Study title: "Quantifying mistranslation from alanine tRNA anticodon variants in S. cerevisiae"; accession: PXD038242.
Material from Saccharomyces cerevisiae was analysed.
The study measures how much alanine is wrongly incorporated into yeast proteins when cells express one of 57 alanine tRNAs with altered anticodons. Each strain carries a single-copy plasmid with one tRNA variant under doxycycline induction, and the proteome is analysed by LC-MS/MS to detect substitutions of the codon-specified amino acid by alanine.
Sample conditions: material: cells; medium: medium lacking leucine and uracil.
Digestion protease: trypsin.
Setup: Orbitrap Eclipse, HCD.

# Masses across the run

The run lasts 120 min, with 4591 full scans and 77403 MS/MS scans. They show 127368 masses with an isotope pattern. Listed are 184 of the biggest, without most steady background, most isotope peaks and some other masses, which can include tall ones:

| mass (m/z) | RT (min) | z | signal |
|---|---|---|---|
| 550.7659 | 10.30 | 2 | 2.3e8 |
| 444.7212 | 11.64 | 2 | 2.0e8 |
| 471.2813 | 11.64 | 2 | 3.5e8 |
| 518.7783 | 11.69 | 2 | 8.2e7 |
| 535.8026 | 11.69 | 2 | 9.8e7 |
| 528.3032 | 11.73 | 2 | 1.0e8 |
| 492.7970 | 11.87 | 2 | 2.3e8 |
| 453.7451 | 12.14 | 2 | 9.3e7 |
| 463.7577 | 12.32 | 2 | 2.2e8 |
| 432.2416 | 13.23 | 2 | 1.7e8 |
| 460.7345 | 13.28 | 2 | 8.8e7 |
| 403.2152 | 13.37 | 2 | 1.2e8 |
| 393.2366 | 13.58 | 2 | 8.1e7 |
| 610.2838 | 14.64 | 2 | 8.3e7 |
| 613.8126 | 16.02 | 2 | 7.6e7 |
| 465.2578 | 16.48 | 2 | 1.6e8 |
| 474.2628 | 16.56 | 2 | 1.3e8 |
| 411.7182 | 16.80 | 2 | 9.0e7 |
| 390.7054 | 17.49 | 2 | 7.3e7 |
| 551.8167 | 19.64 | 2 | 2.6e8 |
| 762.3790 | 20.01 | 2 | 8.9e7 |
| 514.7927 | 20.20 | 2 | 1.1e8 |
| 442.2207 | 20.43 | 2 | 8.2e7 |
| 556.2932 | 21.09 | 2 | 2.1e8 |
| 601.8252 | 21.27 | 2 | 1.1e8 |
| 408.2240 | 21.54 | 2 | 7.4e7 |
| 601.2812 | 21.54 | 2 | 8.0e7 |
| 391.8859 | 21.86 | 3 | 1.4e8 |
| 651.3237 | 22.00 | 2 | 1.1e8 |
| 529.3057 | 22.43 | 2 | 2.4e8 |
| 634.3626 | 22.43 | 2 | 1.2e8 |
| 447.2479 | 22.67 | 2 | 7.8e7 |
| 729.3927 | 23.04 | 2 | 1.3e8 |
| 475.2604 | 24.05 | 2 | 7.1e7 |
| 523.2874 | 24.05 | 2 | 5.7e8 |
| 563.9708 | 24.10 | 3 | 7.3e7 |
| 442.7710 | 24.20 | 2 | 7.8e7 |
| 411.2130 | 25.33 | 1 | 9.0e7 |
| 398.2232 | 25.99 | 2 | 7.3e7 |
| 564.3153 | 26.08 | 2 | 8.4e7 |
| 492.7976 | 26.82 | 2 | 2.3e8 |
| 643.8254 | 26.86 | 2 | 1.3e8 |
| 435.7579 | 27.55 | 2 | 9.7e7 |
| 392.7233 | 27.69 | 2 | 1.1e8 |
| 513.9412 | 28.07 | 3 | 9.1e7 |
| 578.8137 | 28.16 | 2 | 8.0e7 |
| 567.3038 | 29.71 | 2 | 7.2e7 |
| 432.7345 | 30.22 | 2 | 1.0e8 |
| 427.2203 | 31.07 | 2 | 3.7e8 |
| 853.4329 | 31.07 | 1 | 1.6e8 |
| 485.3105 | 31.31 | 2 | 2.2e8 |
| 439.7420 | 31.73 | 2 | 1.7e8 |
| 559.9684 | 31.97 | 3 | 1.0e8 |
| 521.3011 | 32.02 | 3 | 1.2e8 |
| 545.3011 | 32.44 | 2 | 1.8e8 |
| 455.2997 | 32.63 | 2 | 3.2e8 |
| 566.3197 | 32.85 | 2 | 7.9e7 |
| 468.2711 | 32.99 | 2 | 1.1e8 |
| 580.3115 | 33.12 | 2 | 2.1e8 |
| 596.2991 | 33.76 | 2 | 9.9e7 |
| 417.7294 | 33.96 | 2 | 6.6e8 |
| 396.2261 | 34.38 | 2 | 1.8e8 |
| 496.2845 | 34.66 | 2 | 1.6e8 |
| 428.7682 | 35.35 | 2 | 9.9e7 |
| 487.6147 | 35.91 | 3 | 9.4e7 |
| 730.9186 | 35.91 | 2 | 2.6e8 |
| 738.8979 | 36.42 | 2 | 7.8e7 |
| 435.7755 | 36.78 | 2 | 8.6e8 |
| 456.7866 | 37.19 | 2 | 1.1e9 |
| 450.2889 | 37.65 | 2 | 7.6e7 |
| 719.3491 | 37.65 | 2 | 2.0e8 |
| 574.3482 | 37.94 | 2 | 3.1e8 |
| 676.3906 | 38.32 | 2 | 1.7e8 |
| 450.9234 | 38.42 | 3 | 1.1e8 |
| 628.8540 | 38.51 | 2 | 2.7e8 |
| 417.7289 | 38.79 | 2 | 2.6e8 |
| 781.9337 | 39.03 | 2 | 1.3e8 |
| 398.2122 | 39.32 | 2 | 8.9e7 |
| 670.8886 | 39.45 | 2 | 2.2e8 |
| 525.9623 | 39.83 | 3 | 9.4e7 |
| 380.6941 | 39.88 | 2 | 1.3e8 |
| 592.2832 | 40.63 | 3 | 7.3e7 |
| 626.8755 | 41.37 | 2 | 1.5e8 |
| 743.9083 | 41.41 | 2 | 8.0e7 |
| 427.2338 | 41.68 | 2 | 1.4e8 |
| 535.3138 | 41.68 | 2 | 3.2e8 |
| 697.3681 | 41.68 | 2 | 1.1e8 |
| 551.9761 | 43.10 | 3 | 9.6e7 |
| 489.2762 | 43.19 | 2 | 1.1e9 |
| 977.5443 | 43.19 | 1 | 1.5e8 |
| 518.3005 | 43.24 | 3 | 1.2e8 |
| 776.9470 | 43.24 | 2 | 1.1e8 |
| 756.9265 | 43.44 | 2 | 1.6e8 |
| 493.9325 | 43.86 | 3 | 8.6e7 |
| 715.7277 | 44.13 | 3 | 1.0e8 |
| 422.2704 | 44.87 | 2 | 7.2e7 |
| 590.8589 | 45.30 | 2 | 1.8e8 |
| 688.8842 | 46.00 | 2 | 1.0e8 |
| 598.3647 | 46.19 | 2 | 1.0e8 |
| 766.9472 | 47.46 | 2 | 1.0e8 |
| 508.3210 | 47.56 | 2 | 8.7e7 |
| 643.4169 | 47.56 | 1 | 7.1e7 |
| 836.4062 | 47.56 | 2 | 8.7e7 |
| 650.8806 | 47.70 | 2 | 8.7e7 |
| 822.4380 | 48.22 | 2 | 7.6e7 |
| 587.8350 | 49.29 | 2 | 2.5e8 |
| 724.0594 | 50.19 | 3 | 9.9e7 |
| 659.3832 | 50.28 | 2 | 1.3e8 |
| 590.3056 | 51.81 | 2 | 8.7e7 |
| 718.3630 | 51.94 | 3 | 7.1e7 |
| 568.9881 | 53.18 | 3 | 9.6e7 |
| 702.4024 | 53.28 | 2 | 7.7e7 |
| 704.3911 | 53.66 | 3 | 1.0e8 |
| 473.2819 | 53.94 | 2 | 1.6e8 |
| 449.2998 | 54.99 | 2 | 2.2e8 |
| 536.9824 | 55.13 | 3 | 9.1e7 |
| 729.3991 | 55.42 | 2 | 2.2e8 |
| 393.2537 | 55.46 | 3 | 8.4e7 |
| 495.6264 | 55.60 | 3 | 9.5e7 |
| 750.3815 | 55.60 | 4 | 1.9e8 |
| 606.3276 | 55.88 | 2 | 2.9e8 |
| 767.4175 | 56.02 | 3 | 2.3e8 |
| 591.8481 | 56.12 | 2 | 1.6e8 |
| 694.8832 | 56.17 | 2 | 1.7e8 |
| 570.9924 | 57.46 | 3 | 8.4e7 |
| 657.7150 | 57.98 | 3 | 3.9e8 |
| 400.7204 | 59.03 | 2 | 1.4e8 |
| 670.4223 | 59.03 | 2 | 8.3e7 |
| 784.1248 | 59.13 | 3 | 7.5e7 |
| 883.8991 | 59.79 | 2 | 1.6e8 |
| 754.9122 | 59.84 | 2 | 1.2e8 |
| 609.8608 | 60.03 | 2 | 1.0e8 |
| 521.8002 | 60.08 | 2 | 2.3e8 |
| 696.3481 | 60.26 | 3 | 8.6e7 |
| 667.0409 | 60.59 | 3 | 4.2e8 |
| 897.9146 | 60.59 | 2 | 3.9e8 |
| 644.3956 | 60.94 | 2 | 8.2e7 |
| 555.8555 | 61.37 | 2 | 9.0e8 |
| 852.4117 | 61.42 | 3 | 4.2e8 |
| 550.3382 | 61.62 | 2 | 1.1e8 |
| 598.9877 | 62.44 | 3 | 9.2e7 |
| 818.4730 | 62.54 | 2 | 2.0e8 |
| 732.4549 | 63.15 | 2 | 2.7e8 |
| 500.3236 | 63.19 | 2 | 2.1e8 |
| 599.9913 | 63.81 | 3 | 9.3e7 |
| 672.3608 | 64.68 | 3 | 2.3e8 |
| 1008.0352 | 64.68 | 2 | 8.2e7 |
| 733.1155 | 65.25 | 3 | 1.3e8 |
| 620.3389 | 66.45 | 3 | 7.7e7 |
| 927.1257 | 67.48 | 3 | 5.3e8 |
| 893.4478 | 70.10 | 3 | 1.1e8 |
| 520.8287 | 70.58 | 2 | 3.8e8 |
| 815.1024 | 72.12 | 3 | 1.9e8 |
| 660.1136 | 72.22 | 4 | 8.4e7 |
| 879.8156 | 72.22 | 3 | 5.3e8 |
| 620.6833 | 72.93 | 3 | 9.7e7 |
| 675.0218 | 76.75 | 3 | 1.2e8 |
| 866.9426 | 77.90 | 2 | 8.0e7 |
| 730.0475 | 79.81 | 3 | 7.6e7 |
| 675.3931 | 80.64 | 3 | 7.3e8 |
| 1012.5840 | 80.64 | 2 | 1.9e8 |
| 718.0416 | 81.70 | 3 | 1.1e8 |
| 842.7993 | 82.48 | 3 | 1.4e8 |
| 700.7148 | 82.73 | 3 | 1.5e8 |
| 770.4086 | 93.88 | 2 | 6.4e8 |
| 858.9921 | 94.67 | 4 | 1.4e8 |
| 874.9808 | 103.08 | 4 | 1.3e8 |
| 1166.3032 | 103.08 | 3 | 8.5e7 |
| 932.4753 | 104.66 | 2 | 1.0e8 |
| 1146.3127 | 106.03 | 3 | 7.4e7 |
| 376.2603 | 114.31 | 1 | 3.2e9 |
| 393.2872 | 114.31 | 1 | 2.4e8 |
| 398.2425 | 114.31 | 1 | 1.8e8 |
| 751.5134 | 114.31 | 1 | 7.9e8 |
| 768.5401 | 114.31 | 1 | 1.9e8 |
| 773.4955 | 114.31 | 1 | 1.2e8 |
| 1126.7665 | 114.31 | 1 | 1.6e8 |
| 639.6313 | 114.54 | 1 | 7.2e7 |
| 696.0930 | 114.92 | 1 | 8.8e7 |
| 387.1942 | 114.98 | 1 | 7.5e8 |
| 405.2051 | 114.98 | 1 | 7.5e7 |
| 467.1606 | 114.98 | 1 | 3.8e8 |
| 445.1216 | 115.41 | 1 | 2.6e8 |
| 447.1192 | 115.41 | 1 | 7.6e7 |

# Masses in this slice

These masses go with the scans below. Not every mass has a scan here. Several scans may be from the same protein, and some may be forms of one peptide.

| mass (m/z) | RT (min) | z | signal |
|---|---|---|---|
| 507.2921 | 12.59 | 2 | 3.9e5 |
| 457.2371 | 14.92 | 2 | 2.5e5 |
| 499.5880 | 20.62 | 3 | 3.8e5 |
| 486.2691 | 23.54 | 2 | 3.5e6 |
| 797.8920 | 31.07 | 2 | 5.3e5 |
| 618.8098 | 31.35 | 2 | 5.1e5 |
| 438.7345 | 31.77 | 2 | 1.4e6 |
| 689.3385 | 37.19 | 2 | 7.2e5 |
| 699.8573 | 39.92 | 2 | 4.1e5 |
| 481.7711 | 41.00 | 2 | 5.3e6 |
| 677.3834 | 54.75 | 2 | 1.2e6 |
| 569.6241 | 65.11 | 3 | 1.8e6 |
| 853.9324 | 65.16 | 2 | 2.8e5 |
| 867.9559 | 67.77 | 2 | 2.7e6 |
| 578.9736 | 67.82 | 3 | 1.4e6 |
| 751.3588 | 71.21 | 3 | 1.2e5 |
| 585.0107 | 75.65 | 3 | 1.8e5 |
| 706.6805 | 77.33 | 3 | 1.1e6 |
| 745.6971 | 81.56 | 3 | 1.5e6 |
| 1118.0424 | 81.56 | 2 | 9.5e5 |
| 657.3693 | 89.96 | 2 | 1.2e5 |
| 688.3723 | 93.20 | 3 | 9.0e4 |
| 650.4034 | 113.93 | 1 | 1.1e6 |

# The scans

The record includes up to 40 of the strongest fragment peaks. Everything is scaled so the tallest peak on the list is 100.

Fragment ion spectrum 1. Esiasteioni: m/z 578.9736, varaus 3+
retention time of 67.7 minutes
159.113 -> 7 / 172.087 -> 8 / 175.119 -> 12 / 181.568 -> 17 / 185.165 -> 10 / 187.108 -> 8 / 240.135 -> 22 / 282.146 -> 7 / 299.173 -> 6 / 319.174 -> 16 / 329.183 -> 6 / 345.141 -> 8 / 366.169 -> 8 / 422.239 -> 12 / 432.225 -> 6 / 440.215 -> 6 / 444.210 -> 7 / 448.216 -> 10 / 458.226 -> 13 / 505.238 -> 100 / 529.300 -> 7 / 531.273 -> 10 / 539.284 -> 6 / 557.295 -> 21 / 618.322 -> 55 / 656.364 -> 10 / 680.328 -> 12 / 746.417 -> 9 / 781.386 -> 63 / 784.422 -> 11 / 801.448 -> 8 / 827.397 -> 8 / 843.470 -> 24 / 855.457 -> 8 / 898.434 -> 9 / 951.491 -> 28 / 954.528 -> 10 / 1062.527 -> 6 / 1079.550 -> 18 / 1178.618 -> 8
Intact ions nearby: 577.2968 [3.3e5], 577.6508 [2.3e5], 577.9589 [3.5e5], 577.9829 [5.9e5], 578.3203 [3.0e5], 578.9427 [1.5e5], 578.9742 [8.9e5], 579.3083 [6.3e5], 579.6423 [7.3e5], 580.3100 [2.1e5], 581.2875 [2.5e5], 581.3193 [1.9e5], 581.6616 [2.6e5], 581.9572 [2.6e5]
Sequence: VSGAELVQK[+42.0106]YIGEGSR - 99%
Fragment assignments:
mz,ion
159.113,a2
175.119,y1
187.108,b2
299.173,internal QK[+42.0106]
319.174,y3
345.141,internal SGAE
444.210,b5
448.216,y4
505.238,y5
529.300,a6
531.273,y9-H2O++
539.284,b6-H2O
557.295,b6
618.322,y6
656.364,b7
781.386,y7
784.422,b8
951.491,y8
954.528,b9
1062.527,y9-NH3
1079.550,y9
1178.618,y10

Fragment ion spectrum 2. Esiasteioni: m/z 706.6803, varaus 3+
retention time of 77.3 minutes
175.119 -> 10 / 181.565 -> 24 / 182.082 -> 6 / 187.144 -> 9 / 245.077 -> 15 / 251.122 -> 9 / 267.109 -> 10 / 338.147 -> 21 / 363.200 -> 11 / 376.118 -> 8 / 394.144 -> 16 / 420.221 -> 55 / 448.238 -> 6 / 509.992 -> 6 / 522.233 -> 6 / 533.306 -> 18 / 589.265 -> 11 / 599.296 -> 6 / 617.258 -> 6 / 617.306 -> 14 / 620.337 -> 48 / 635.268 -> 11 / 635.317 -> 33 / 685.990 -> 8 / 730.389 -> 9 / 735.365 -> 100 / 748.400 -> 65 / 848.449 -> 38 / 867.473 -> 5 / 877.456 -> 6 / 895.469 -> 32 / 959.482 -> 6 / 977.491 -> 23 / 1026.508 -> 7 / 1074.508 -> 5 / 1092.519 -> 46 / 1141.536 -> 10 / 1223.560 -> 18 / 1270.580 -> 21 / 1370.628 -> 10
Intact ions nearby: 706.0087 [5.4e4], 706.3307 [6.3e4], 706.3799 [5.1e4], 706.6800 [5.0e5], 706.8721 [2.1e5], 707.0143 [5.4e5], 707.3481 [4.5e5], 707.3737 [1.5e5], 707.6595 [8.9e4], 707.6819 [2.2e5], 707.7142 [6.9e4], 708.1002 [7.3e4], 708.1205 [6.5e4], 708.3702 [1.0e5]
Sequence: EHAPSIIFMDEIDSIGSTR - 98%
Fragment assignments:
mz,ion
175.119,y1
245.077,internal DE
267.109,b2
338.147,b3
363.200,y3
376.118,internal MDE
394.144,internal FMD
420.221,y4
448.238,b8++
522.233,b5
533.306,y5
617.306,b6-H2O
620.337,y6
635.317,b6
730.389,b7-H2O
735.365,y7
748.400,b7
848.449,y8
867.473,a8
877.456,b8-H2O
895.469,b8
959.482,y9-H2O
977.491,y9
1026.508,b9
1074.508,y10-H2O
1092.519,y10
1141.536,b10
1223.560,y11
1270.580,b11
1370.628,y12

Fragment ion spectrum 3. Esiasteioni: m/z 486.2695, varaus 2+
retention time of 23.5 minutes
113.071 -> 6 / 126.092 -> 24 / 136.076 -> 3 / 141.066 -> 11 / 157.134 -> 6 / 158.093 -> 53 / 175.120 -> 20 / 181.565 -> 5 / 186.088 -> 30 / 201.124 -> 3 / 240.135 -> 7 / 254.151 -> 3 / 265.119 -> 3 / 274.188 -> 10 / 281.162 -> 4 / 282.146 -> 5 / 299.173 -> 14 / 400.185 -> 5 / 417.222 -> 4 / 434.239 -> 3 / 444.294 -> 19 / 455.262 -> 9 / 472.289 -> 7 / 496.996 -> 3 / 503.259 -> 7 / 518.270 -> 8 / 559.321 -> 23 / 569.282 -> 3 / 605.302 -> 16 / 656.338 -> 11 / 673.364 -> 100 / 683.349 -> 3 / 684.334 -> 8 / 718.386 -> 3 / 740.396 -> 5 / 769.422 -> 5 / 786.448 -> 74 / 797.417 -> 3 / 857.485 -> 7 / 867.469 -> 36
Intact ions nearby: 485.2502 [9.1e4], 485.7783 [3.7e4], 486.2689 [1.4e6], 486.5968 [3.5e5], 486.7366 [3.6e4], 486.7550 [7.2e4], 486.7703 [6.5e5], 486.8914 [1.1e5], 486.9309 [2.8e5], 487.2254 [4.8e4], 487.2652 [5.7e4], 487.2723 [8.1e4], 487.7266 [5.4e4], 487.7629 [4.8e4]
Sequence: NALNDK[+42.0106]VR - 99%
Fragment assignments:
mz,ion
126.092,Imm-K(ac)-NH3
158.093,a2
175.120,y1
186.088,b2
274.188,y2
281.162,b3-H2O
282.146,b3-NH3
299.173,b3
400.185,internal NDK[+42.0106]
444.294,y3
559.321,y4
656.338,y5-NH3
673.364,y5
769.422,y6-NH3
786.448,y6
797.417,b7
857.485,y7

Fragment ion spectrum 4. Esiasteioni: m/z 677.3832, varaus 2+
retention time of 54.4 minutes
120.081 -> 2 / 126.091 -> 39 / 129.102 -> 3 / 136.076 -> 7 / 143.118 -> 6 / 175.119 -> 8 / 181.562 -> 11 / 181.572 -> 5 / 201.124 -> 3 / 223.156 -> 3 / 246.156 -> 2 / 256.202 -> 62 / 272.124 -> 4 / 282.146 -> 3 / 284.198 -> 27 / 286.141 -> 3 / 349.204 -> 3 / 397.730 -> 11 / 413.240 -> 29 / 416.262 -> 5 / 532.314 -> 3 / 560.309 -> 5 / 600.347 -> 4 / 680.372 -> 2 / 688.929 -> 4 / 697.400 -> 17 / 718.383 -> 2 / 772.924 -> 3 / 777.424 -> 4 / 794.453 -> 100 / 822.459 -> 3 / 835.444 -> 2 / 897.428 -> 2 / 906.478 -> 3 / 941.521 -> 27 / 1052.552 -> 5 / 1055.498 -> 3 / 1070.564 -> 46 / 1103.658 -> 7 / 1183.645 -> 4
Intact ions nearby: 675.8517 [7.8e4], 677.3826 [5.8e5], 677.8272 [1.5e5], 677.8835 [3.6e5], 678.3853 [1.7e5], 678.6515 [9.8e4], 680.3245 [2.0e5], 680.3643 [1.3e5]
Sequence: K[+42.0106]IEFPPPSVAAR - 99%
Fragment assignments:
mz,ion
120.081,Imm-F
126.091,Imm-K(ac)-NH3
143.118,a1
175.119,y1
246.156,y2
256.202,a2
282.146,internal PPS
284.198,b2
349.204,y7++
397.730,y8++
413.240,b3
416.262,y4
532.314,a4
560.309,b4
600.347,y6
680.372,y7-NH3
697.400,y7
777.424,y8-NH3
794.453,y8
941.521,y9
1052.552,y10-H2O
1070.564,y10
1183.645,y11

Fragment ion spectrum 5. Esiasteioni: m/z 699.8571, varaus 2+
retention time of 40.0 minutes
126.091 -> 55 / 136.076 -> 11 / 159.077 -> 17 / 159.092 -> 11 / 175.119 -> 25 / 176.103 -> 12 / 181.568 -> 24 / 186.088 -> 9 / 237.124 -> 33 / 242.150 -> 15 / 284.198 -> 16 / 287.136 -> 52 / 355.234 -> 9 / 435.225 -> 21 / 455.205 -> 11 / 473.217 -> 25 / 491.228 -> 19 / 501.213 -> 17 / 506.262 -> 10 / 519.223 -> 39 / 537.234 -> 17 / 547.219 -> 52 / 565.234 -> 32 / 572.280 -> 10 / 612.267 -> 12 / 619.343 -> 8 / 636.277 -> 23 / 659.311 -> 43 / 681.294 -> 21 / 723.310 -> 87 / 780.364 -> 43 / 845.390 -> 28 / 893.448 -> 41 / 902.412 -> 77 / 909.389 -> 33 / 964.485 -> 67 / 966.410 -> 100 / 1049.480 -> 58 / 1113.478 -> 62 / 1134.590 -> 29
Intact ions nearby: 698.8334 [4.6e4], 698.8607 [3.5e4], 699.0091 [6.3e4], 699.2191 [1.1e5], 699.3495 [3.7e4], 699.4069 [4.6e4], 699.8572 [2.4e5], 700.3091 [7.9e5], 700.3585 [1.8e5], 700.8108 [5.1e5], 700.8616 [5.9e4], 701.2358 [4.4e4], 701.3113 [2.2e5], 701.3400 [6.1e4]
Sequence: TYK[+42.0106]AIVNYNDR - 99%
Fragment assignments:
mz,ion
126.091,Imm-K(ac)-NH3
136.076,Imm-Y
175.119,y1
237.124,a2
284.198,internal AIV
355.234,internal K[+42.0106]AI
435.225,b3
491.228,internal VNYN
506.262,b4
619.343,b5
681.294,y5
780.364,y6
893.448,y7
964.485,y8
1134.590,y9

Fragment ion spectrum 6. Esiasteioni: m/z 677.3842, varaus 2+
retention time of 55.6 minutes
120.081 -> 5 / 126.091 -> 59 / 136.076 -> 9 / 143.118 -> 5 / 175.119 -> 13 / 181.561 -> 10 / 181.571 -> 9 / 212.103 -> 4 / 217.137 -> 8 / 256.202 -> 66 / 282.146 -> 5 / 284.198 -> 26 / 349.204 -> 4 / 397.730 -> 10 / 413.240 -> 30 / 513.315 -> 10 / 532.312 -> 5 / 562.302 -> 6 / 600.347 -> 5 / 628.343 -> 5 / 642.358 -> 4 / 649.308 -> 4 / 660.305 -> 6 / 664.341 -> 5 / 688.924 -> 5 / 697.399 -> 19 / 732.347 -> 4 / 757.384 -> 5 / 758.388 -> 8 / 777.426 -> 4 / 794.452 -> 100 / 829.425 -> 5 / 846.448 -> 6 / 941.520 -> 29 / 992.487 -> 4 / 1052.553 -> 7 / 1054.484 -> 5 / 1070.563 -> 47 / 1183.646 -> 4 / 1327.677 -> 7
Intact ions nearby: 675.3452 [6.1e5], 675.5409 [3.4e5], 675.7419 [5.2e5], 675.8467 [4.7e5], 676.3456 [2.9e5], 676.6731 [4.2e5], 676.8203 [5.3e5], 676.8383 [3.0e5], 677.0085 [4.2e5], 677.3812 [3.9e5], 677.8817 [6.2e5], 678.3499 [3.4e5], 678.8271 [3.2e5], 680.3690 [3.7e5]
The same precursor as scan 4. Shared peaks include that scan's y6, y7, y7++, y8, y8++, y9, y10 and y11.
Sequence: K[+42.0106]IEFPPPSVAAR - 99%
Fragment assignments:
mz,ion
120.081,Imm-F
126.091,Imm-K(ac)-NH3
143.118,a1
175.119,y1
256.202,a2
282.146,internal PPS
284.198,b2
349.204,y7++
397.730,y8++
413.240,b3
600.347,y6
697.399,y7
777.426,y8-NH3
794.452,y8
941.520,y9
1052.553,y10-H2O
1070.563,y10
1183.646,y11

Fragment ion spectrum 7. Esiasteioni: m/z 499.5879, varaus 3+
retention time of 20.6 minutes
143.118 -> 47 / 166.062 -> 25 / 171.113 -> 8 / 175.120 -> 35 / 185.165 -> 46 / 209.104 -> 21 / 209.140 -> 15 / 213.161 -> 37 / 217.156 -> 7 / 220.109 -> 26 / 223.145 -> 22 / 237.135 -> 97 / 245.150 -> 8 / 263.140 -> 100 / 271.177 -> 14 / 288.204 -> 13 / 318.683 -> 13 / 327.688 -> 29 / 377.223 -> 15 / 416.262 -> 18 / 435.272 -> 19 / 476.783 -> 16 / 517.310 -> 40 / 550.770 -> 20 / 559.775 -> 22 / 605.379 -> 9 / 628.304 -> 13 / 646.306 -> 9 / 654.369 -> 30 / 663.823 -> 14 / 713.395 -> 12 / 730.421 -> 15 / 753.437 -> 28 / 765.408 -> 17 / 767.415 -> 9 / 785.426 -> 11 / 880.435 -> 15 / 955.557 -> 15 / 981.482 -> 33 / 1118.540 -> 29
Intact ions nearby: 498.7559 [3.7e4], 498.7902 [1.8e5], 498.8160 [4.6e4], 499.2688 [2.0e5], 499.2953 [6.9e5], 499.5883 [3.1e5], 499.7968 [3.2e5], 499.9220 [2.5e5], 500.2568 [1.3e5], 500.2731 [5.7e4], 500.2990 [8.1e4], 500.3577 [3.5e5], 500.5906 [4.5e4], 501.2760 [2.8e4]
Sequence: AVAHHTDC[+57.0215]K[+42.0106]FIR - 99%
Fragment assignments:
mz,ion
143.118,a2
171.113,b2
175.120,y1
271.177,y2-NH3
288.204,y2
435.272,y3
550.770,y8-H2O++
559.775,y8++
605.379,y4
628.304,y9++
663.823,y10++
765.408,y5
880.435,y6
981.482,y7
1118.540,y8

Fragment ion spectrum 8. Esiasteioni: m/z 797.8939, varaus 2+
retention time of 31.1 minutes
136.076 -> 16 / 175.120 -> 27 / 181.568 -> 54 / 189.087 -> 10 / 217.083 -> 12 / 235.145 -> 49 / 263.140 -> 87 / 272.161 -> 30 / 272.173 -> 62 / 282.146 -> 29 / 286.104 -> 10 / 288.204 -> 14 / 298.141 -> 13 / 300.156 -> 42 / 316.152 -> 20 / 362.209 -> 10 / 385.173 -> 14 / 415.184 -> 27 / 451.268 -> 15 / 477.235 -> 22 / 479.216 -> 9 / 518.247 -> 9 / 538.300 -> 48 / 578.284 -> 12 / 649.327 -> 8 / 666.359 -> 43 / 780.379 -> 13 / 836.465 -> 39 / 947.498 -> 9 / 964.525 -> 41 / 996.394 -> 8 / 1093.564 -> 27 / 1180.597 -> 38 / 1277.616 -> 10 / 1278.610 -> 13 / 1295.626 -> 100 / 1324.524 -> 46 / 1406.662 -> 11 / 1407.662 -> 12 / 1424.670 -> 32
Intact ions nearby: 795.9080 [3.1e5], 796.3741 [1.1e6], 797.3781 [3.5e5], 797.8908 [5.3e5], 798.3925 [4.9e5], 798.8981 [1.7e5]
Sequence: K[+42.0106]EDSEQK[+42.0106]QSYLR - 90%
Fragment assignments:
mz,ion
136.076,Imm-Y
175.120,y1
189.087,internal SE-CO
217.083,internal SE
272.161,a2
282.146,b2-H2O
288.204,y2
300.156,b2
415.184,b3
451.268,y3
538.300,y4
649.327,y5-NH3
666.359,y5
836.465,y6
947.498,y7-NH3
964.525,y7
1093.564,y8
1180.597,y9
1277.616,y10-H2O
1278.610,y10-NH3
1295.626,y10
1406.662,y11-H2O
1407.662,y11-H2O M+1
1424.670,y11

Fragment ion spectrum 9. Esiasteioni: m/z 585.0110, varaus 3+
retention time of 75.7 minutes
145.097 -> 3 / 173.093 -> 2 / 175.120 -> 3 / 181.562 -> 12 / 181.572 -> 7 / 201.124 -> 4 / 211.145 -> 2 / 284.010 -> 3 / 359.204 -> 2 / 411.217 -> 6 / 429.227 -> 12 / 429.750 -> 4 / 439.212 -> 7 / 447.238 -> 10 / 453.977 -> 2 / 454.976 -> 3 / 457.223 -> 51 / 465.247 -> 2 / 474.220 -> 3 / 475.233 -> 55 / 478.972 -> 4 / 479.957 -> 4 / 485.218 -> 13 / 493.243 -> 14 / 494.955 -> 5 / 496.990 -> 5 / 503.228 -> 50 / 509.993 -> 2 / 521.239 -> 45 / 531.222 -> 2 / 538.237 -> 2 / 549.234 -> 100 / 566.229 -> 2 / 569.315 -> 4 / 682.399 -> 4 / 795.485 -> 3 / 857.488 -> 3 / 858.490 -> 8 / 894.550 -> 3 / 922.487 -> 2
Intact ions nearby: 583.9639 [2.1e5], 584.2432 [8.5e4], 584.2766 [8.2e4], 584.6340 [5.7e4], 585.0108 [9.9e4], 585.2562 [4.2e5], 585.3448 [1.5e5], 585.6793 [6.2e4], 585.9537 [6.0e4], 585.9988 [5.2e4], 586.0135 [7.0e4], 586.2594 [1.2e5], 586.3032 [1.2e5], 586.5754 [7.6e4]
Sequence: TAALK[+42.0106]NAFVLLSK[+42.0106]HR - 30%
Fragment assignments:
mz,ion
145.097,a2
173.093,b2
175.120,y1
569.315,y4
682.399,y5
795.485,y6
894.550,y7

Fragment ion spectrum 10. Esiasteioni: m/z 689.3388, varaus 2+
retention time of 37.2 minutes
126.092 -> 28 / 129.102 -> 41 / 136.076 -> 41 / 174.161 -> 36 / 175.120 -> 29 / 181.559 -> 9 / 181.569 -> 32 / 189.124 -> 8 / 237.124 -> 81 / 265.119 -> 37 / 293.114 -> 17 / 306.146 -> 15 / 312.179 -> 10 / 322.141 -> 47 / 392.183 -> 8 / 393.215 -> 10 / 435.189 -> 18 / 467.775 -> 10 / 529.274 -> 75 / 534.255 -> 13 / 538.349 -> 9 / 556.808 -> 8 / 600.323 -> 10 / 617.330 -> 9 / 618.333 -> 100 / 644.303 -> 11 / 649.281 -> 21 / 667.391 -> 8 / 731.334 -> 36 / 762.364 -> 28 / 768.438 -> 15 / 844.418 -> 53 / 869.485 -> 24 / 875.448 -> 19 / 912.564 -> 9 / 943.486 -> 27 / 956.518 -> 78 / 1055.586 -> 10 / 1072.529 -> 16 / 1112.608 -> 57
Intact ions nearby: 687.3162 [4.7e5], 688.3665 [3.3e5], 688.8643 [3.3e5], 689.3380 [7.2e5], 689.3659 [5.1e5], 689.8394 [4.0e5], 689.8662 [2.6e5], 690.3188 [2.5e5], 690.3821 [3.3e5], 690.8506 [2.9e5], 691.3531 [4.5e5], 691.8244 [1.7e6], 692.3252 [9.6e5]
Sequence: AAYEVLSDPQER - 99%
Fragment assignments:
mz,ion
136.076,Imm-Y
175.120,y1
306.146,b3
392.183,internal YEV
435.189,b4
529.274,y4
534.255,b5
644.303,y5
731.334,y6
844.418,y7
943.486,y8
1072.529,y9
Another precursor seems to contribute: TYGVSTTEIIHR [z=2] - b2 265.119, y2 312.179, b3 322.141, y4 538.349, y5 667.391, y6 768.438, y7 869.485, y8 956.518, y9 1055.586, y10 1112.608

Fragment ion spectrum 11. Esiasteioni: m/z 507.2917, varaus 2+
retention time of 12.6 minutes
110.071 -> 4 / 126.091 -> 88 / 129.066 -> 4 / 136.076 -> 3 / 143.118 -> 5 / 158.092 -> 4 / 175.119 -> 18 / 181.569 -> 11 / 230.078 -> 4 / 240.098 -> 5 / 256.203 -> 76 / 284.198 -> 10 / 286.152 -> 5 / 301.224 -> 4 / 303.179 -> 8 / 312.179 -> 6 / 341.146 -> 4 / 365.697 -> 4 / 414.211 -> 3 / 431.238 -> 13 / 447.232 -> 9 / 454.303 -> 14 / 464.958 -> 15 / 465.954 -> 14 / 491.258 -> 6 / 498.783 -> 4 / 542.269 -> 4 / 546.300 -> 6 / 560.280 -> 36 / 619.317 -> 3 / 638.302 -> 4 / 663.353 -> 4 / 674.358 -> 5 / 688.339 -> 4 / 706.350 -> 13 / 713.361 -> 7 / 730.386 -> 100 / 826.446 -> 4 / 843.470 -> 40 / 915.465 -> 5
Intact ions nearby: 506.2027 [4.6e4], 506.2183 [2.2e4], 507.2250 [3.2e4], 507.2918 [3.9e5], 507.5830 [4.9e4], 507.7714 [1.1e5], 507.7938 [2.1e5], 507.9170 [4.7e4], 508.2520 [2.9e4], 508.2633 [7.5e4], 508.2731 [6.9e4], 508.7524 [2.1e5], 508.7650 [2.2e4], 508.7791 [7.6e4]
Sequence: K[+42.0106]LK[+42.0106]EQQR - 90%
Fragment assignments:
mz,ion
126.091,Imm-K(ac)-NH3
143.118,a1
158.092,y1-NH3
175.119,y1
256.203,a2
284.198,b2
286.152,y2-NH3
303.179,y2
365.697,y5++
414.211,y3-NH3
431.238,y3
454.303,b3
498.783,precursor-NH3++
542.269,y4-H2O
560.280,y4
713.361,y5-NH3
730.386,y5
826.446,y6-NH3
843.470,y6

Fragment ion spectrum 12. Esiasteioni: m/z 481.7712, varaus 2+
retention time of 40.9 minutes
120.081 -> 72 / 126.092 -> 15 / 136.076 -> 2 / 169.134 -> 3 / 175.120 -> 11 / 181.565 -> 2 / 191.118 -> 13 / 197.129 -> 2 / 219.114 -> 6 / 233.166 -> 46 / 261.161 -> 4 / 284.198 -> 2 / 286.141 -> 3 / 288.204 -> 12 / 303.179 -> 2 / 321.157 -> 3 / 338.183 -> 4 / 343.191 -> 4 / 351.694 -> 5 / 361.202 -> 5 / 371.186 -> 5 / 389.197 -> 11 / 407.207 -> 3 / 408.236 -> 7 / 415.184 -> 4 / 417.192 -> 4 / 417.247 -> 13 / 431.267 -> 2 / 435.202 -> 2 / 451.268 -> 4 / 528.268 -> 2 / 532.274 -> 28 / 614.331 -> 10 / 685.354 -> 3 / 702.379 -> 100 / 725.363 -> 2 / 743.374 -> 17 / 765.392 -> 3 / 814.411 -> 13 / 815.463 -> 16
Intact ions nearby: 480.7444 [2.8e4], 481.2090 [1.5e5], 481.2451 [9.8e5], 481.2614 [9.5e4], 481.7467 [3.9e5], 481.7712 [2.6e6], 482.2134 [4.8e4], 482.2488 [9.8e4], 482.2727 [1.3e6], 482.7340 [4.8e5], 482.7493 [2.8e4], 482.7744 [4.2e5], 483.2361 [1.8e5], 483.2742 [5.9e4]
Sequence: FIK[+42.0106]DELR - 99%
Fragment assignments:
mz,ion
120.081,Imm-F
126.092,Imm-K(ac)-NH3
175.120,y1
233.166,a2
261.161,b2
284.198,internal IK[+42.0106]
286.141,internal K[+42.0106]D
288.204,y2
351.694,y5++
408.236,y6++
415.184,internal K[+42.0106]DE
417.247,y3
431.267,b3
528.268,internal IK[+42.0106]DE
532.274,y4
685.354,y5-NH3
702.379,y5
815.463,y6

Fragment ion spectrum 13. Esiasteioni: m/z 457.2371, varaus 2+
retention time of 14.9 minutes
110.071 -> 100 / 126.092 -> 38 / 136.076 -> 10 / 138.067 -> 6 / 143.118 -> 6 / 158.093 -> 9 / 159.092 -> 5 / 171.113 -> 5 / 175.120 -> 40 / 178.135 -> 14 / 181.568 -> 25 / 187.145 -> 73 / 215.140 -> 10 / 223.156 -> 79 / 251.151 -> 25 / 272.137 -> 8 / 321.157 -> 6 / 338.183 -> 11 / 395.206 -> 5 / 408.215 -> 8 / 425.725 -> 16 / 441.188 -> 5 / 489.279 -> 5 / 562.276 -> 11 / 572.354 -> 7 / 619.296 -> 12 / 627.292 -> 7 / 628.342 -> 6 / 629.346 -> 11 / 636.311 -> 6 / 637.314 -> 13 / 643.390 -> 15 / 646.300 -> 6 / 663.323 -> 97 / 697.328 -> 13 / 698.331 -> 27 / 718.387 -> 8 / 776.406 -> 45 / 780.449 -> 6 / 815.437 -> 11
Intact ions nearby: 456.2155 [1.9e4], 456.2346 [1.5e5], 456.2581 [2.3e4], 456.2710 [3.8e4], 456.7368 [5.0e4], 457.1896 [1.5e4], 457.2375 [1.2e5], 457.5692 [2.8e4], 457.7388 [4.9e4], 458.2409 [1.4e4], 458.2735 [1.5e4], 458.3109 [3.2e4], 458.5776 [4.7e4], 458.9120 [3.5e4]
Sequence: HITSWNR - 98%
Fragment assignments:
mz,ion
110.071,Imm-H
158.093,y1-NH3
159.092,Imm-W
175.120,y1
187.145,internal IT-CO
215.140,internal IT
223.156,a2
251.151,b2
272.137,y2-NH3
562.276,y4
646.300,y5-NH3
663.323,y5
776.406,y6

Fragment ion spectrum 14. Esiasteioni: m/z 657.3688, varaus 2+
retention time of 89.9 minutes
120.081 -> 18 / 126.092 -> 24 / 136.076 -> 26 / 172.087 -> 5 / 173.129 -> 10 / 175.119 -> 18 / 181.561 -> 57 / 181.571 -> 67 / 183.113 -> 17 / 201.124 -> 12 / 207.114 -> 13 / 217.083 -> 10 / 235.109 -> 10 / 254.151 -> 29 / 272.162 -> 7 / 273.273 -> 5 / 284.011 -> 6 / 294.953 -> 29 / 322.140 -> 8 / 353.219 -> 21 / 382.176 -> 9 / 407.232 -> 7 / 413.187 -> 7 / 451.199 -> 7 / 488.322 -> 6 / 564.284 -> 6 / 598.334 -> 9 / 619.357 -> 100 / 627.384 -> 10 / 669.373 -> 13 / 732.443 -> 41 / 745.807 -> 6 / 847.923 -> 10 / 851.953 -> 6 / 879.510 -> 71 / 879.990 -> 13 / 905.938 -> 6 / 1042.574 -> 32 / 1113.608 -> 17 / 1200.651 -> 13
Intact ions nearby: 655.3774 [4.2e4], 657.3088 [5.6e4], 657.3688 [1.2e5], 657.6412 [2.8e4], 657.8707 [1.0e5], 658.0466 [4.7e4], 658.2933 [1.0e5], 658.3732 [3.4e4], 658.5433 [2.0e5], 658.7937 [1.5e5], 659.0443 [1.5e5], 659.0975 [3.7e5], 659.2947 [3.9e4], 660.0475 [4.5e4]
Sequence: LSAYFLPFLSR - 99%
Fragment assignments:
mz,ion
120.081,Imm-F
136.076,Imm-Y
173.129,a2
175.119,y1
183.113,b2-H2O
201.124,b2
207.114,internal AY-CO
235.109,internal AY
254.151,b3-H2O
272.162,b3
322.140,internal SAY
382.176,internal AYF
564.284,b5-H2O
619.357,y5
732.443,y6
879.510,y7
1042.574,y8
1113.608,y9
1200.651,y10

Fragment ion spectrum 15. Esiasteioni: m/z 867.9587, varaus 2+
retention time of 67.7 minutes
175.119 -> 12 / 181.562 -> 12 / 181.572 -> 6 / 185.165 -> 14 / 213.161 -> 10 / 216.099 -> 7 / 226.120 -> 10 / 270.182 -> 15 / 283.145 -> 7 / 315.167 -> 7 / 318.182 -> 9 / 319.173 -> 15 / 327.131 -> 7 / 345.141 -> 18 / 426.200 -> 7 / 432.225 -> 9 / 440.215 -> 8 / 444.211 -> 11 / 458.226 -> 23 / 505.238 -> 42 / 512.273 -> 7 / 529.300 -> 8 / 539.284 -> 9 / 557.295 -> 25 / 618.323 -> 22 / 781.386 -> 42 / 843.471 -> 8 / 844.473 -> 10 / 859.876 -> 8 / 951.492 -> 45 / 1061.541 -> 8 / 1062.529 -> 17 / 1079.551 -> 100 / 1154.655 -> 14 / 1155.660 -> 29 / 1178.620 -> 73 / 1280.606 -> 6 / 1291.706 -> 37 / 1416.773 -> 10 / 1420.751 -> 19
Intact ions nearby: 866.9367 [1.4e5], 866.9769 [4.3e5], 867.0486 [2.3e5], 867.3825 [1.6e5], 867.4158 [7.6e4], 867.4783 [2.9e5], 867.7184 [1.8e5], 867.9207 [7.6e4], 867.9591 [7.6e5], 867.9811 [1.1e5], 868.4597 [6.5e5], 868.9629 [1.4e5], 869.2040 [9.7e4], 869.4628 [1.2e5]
Same neutral mass as scan 1, at another charge and at about the same time. The peaks in common include that scan's y1, y3, y5, y6, y7, y8, y9 and y10.
Sequence: VSGAELVQK[+42.0106]YIGEGSR - 99%
Fragment assignments:
mz,ion
175.119,y1
185.165,internal LV-CO
213.161,internal LV
216.099,internal SGA
226.120,b3-H2O
315.167,b4
319.173,y3
345.141,internal SGAE
426.200,b5-H2O
444.211,b5
505.238,y5
529.300,a6
539.284,b6-H2O
557.295,b6
618.323,y6
781.386,y7
951.492,y8
1061.541,y9-H2O
1062.529,y9-NH3
1079.551,y9
1178.620,y10
1291.706,y11
1420.751,y12

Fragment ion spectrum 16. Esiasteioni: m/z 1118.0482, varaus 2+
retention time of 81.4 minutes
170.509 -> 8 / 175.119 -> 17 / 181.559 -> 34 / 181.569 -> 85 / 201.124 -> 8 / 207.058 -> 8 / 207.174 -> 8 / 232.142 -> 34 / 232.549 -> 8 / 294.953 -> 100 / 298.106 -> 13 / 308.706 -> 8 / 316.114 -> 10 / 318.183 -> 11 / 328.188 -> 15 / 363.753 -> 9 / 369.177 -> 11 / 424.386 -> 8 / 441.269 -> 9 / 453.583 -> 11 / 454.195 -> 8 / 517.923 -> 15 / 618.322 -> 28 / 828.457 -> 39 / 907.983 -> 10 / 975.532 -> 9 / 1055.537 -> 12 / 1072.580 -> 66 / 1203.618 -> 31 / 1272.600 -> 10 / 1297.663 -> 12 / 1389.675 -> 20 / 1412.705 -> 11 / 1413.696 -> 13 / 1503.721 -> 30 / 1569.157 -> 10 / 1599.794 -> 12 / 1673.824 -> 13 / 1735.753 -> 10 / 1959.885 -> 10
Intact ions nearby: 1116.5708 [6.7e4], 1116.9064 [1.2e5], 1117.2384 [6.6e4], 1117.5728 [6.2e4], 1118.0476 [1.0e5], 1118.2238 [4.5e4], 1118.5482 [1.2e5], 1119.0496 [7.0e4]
Sequence: EADVFK[+42.0106]NGEMPFPITVADGR - 99%
Fragment assignments:
mz,ion
175.119,y1
201.124,internal TV
232.142,y2
298.106,b3-H2O
316.114,b3
318.183,internal FK[+42.0106]
618.322,y6
828.457,y8
975.532,y9
1055.537,y10-NH3
1072.580,y10
1203.618,y11
1389.675,y13
1503.721,y14
1673.824,y15

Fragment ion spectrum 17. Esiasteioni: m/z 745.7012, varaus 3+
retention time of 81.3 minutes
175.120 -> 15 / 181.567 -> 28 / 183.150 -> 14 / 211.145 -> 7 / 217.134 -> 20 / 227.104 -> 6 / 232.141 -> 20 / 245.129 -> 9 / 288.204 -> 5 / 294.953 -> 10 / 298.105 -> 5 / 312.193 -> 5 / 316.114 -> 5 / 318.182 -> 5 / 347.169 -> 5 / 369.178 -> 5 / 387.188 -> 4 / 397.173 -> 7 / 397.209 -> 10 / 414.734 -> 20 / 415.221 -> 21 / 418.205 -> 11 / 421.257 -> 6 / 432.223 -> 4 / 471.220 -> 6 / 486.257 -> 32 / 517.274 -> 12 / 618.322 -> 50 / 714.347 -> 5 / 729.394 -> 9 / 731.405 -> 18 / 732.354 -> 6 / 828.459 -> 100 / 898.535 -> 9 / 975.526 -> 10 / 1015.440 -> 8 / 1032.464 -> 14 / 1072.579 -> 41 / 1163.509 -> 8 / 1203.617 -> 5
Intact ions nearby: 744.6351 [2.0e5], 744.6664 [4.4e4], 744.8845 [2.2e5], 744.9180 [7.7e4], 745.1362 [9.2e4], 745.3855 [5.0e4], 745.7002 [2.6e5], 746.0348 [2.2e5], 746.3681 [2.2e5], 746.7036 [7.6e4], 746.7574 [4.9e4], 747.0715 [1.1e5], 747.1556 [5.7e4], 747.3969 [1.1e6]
Same neutral mass as scan 16, in a different charge state and at about the same time. The peaks in common include scan 16's b3, y1, y2, y6, y8, y9, y10 and y11.
Sequence: EADVFK[+42.0106]NGEMPFPITVADGR - 99%
Fragment assignments:
mz,ion
175.120,y1
183.150,internal PI-CO
211.145,internal PI
217.134,internal PF-CO
232.141,y2
245.129,internal PF
298.105,b3-H2O
312.193,internal PIT
316.114,b3
318.182,internal FK[+42.0106]
347.169,y3
387.188,internal TVAD
397.173,b4-H2O
414.734,y8++
418.205,y4
432.223,internal FK[+42.0106]N
471.220,internal K[+42.0106]NGE
517.274,y5
618.322,y6
714.347,b6-H2O
731.405,y7
732.354,b6
828.459,y8
975.526,y9
1015.440,b9-NH3
1032.464,b9
1072.579,y10
1163.509,b10
1203.617,y11

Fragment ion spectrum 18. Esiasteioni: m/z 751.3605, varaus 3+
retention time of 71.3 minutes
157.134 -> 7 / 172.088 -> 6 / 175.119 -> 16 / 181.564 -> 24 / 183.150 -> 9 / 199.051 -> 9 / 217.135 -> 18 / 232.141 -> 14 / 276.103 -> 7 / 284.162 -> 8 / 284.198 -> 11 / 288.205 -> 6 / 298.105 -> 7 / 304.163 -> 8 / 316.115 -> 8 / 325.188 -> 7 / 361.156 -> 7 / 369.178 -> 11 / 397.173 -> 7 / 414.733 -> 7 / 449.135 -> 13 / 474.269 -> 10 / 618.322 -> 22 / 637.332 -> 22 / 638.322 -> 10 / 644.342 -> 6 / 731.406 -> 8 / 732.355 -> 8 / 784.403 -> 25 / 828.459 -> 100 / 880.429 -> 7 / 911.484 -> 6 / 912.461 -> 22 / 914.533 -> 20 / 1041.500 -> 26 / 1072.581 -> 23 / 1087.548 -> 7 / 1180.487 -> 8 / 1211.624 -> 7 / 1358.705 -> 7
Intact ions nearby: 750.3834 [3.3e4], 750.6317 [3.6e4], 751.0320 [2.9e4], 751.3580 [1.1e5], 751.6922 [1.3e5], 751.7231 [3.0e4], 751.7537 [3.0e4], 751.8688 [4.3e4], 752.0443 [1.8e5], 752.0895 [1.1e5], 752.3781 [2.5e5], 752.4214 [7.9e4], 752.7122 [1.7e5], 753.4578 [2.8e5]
Compared with scan 16, the neutral mass is about 16.98 Da heavier. Shared peaks include that scan's b3, y1, y2, y6, y8 and y10.
Sequence: EADVFK[+42.0106]N[+0.9840]GEM[+15.9949]PFPITVADGR - 90%
Fragment assignments:
mz,ion
175.119,y1
232.141,y2
298.105,b3-H2O
316.115,b3
397.173,b4-H2O
414.733,y8++
449.135,internal N[+0.9840]GEM[+15.9949]
618.322,y6
731.406,y7
732.355,b6
828.459,y8
1072.581,y10
1180.487,b10

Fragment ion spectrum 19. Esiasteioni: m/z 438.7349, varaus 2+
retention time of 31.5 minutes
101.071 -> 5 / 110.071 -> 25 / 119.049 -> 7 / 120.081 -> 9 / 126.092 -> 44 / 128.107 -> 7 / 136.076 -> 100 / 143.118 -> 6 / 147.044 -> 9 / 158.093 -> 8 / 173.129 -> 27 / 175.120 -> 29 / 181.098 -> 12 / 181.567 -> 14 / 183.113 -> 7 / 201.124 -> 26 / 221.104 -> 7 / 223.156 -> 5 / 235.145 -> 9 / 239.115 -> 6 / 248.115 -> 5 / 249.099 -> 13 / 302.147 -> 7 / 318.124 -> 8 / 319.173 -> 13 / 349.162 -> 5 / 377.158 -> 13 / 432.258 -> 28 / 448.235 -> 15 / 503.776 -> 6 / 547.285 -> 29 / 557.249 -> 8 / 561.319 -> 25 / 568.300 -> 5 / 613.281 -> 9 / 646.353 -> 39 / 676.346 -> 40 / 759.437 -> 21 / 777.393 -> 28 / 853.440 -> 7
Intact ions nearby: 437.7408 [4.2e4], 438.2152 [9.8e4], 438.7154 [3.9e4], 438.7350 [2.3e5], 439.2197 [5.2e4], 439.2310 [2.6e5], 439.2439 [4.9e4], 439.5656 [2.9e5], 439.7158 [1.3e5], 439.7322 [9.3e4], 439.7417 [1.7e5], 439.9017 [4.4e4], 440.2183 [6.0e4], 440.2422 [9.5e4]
Sequence: VTDILC[+57.0215]R - 99%
Fragment assignments:
mz,ion
158.093,y1-NH3
173.129,a2
175.120,y1
183.113,b2-H2O
201.124,b2
318.124,y2-NH3
448.235,y3
561.319,y4
676.346,y5
777.393,y6
Another precursor seems to contribute: YQQHIVDLSGR [z=3] - y3 319.173, y4 432.258, y5 547.285, b4 557.249, y6 646.353, y7 759.437

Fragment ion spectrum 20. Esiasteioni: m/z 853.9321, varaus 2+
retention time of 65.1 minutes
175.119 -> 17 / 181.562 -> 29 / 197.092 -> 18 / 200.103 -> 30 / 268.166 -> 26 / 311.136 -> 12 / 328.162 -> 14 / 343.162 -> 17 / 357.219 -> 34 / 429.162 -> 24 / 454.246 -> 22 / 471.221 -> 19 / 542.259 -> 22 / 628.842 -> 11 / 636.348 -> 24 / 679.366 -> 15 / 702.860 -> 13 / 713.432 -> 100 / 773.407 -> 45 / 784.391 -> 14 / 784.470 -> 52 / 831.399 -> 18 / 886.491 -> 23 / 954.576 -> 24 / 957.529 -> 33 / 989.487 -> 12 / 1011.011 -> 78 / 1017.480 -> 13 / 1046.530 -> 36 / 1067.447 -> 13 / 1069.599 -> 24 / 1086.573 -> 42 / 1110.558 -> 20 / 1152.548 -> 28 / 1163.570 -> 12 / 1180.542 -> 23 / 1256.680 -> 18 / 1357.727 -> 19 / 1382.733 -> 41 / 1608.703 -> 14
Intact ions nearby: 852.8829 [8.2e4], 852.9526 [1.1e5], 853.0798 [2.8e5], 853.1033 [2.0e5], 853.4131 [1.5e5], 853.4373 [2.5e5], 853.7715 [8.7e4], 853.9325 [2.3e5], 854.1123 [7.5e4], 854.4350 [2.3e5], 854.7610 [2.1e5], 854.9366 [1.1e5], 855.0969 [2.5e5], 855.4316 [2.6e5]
Sequence: DAYTK[+42.0106]EALHSFLNR - 99%
Fragment assignments:
mz,ion
175.119,y1
628.842,y10++
636.348,y5
679.366,y11++
773.407,y6
886.491,y7
957.529,y8
1086.573,y9
1256.680,y10
1357.727,y11

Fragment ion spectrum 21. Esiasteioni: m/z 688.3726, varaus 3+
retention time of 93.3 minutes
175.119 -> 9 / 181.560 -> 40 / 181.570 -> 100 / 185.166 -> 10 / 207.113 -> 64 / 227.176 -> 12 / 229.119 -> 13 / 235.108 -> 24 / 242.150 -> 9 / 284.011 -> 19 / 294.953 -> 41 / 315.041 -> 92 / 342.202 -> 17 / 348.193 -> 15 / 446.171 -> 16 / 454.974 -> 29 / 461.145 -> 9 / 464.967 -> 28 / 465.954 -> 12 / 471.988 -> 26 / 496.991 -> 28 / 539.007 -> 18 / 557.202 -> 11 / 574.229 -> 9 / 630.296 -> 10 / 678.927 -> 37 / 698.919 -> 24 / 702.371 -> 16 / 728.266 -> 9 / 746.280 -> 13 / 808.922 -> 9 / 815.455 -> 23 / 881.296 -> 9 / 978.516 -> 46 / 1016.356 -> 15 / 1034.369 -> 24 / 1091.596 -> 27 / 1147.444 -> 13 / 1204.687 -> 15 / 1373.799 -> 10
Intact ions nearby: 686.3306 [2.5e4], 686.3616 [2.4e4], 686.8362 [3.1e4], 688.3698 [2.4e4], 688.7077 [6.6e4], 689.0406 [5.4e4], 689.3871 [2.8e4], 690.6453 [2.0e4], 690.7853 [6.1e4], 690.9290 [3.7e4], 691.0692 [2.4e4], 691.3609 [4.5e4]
Sequence: SFLVEDPALLYLYNHLR - 99%
Fragment assignments:
mz,ion
175.119,y1
207.113,a2
235.108,b2
342.202,internal LVE
348.193,b3
702.371,y5
808.922,y13++
815.455,y6
978.516,y7
1091.596,y8
1204.687,y9

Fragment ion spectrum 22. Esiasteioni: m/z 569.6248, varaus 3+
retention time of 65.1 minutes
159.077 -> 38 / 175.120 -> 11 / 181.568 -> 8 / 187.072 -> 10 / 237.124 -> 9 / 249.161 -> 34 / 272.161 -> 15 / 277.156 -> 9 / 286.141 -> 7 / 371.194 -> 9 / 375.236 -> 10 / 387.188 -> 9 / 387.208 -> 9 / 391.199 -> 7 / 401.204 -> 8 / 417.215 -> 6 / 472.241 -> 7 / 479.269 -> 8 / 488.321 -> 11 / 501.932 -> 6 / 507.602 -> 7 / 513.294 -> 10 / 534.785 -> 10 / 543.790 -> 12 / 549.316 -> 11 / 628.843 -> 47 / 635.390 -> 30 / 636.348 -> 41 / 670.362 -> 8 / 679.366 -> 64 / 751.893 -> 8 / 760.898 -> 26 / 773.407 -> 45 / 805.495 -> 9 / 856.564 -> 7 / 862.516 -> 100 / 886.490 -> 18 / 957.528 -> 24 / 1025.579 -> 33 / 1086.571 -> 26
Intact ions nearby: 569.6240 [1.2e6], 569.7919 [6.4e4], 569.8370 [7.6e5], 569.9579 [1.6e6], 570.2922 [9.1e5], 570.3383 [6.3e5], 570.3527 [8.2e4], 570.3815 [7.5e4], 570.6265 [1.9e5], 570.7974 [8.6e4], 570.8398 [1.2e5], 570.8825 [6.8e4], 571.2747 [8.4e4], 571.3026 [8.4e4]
Same neutral mass as scan 20, in a different charge state and at about the same time. Shared peaks include that scan's y1, y5, y6, y7, y8, y9, y10++ and y11++.
Sequence: DAYTK[+42.0106]EALHSFLNR - 99%
Fragment assignments:
mz,ion
159.077,a2
175.120,y1
187.072,b2
272.161,internal TK[+42.0106]
371.194,internal K[+42.0106]EA
387.208,y6++
401.204,internal TK[+42.0106]E
472.241,internal TK[+42.0106]EA
479.269,y8++
507.602,y12+++
534.785,y9-H2O++
543.790,y9++
549.316,y4
628.843,y10++
636.348,y5
670.362,y11-H2O++
679.366,y11++
751.893,y12-H2O++
760.898,y12++
773.407,y6
886.490,y7
957.528,y8
1086.571,y9

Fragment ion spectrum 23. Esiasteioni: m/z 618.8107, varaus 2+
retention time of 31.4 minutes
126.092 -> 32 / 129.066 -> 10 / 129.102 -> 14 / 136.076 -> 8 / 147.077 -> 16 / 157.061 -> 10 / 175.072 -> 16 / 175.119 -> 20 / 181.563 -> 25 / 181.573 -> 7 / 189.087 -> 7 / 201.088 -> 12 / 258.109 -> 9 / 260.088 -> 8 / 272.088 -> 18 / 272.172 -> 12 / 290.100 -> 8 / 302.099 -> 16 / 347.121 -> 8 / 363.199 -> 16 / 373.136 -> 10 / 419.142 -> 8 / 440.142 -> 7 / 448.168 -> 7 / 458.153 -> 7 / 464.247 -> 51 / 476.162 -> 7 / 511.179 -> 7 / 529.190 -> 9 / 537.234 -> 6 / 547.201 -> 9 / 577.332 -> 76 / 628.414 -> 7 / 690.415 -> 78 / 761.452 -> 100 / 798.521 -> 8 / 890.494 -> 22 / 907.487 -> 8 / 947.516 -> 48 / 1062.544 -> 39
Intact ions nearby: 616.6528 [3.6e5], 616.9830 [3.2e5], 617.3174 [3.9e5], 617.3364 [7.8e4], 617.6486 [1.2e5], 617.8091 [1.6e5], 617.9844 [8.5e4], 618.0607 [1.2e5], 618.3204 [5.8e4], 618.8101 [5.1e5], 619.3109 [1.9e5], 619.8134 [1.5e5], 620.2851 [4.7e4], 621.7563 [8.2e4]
Sequence: SSDGEALLTTSR - 99%
Fragment assignments:
mz,ion
147.077,a2
157.061,b2-H2O
175.072,b2
175.119,y1
189.087,internal TS
201.088,internal EA
258.109,internal GEA
260.088,internal SDG
272.088,b3-H2O
290.100,b3
302.099,internal DGE
347.121,b4
363.199,y3
373.136,internal DGEA
448.168,a5
458.153,b5-H2O
464.247,y4
476.162,b5
529.190,b6-H2O
547.201,b6
577.332,y5
690.415,y6
761.452,y7
890.494,y8
947.516,y9
1062.544,y10

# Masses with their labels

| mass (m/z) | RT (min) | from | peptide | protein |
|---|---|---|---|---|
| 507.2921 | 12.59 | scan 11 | K[+42.0106]LK[+42.0106]EQQR | JJJ1 |
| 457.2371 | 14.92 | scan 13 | HITSWNR | RAV1 |
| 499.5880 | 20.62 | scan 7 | AVAHHTDC[+57.0215]K[+42.0106]FIR | RPT6 |
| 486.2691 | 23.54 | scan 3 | NALNDK[+42.0106]VR | RPT6 |
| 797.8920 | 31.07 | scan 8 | K[+42.0106]EDSEQK[+42.0106]QSYLR | RAV1 |
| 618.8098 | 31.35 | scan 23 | SSDGEALLTTSR | RAV1 |
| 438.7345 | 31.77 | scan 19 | VTDILC[+57.0215]R | RAV1 |
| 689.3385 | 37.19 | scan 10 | AAYEVLSDPQER | JJJ1 |
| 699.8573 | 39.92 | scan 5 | TYK[+42.0106]AIVNYNDR | RAV1 |
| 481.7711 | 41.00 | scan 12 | FIK[+42.0106]DELR | RPT6 |
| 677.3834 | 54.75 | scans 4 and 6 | K[+42.0106]IEFPPPSVAAR | RPT6 |
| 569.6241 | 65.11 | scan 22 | DAYTK[+42.0106]EALHSFLNR | PLB1 |
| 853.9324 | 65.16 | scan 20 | DAYTK[+42.0106]EALHSFLNR | PLB1 |
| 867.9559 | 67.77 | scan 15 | VSGAELVQK[+42.0106]YIGEGSR | RPT6 |
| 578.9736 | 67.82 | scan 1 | VSGAELVQK[+42.0106]YIGEGSR | RPT6 |
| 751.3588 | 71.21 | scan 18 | EADVFK[+42.0106]N[+0.9840]GEM[+15.9949]PFPITVADGR | PLB1 |
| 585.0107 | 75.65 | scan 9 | TAALK[+42.0106]NAFVLLSK[+42.0106]HR (only a guess) | RAV1, if the peptide is right |
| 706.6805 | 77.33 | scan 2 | EHAPSIIFMDEIDSIGSTR | RPT6 |
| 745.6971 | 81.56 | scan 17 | EADVFK[+42.0106]NGEMPFPITVADGR | PLB1 |
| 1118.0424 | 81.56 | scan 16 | EADVFK[+42.0106]NGEMPFPITVADGR | PLB1 |
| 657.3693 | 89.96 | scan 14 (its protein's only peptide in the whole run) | LSAYFLPFLSR | MNT3 (rests on one peptide) |
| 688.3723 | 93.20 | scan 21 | SFLVEDPALLYLYNHLR | RAV1 |
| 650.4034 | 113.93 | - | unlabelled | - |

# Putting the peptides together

- Scans 1, 2, 3, 4, 6, 7, 12 and 15: 6 peptides of 26S proteasome regulatory subunit 8 homolog (RPT6, Q01939). These scans cover residues 49-63, 201-228, 239-257 and 313-324 of its 405 residues.
- Scans 5, 8, 13, 19, 21 and 23: 6 peptides of Regulator of V-ATPase in vacuolar membrane protein 1 (RAV1, P47104). These scans cover residues 395-406, 467-478, 575-585, 925-931, 1134-1150 and 1175-1181 of its 1357 residues. Scan 9 may belong here too.
- Scans 10 and 11: 2 peptides of J protein JJJ1 (JJJ1, P53863). These scans cover residues 52-63 and 272-278 of its 590 residues.
- Scans 16, 17, 18, 20 and 22: 2 peptides of Lysophospholipase 1 (PLB1, P39105). These scans cover residues 61-74 and 248-267 of its 664 residues.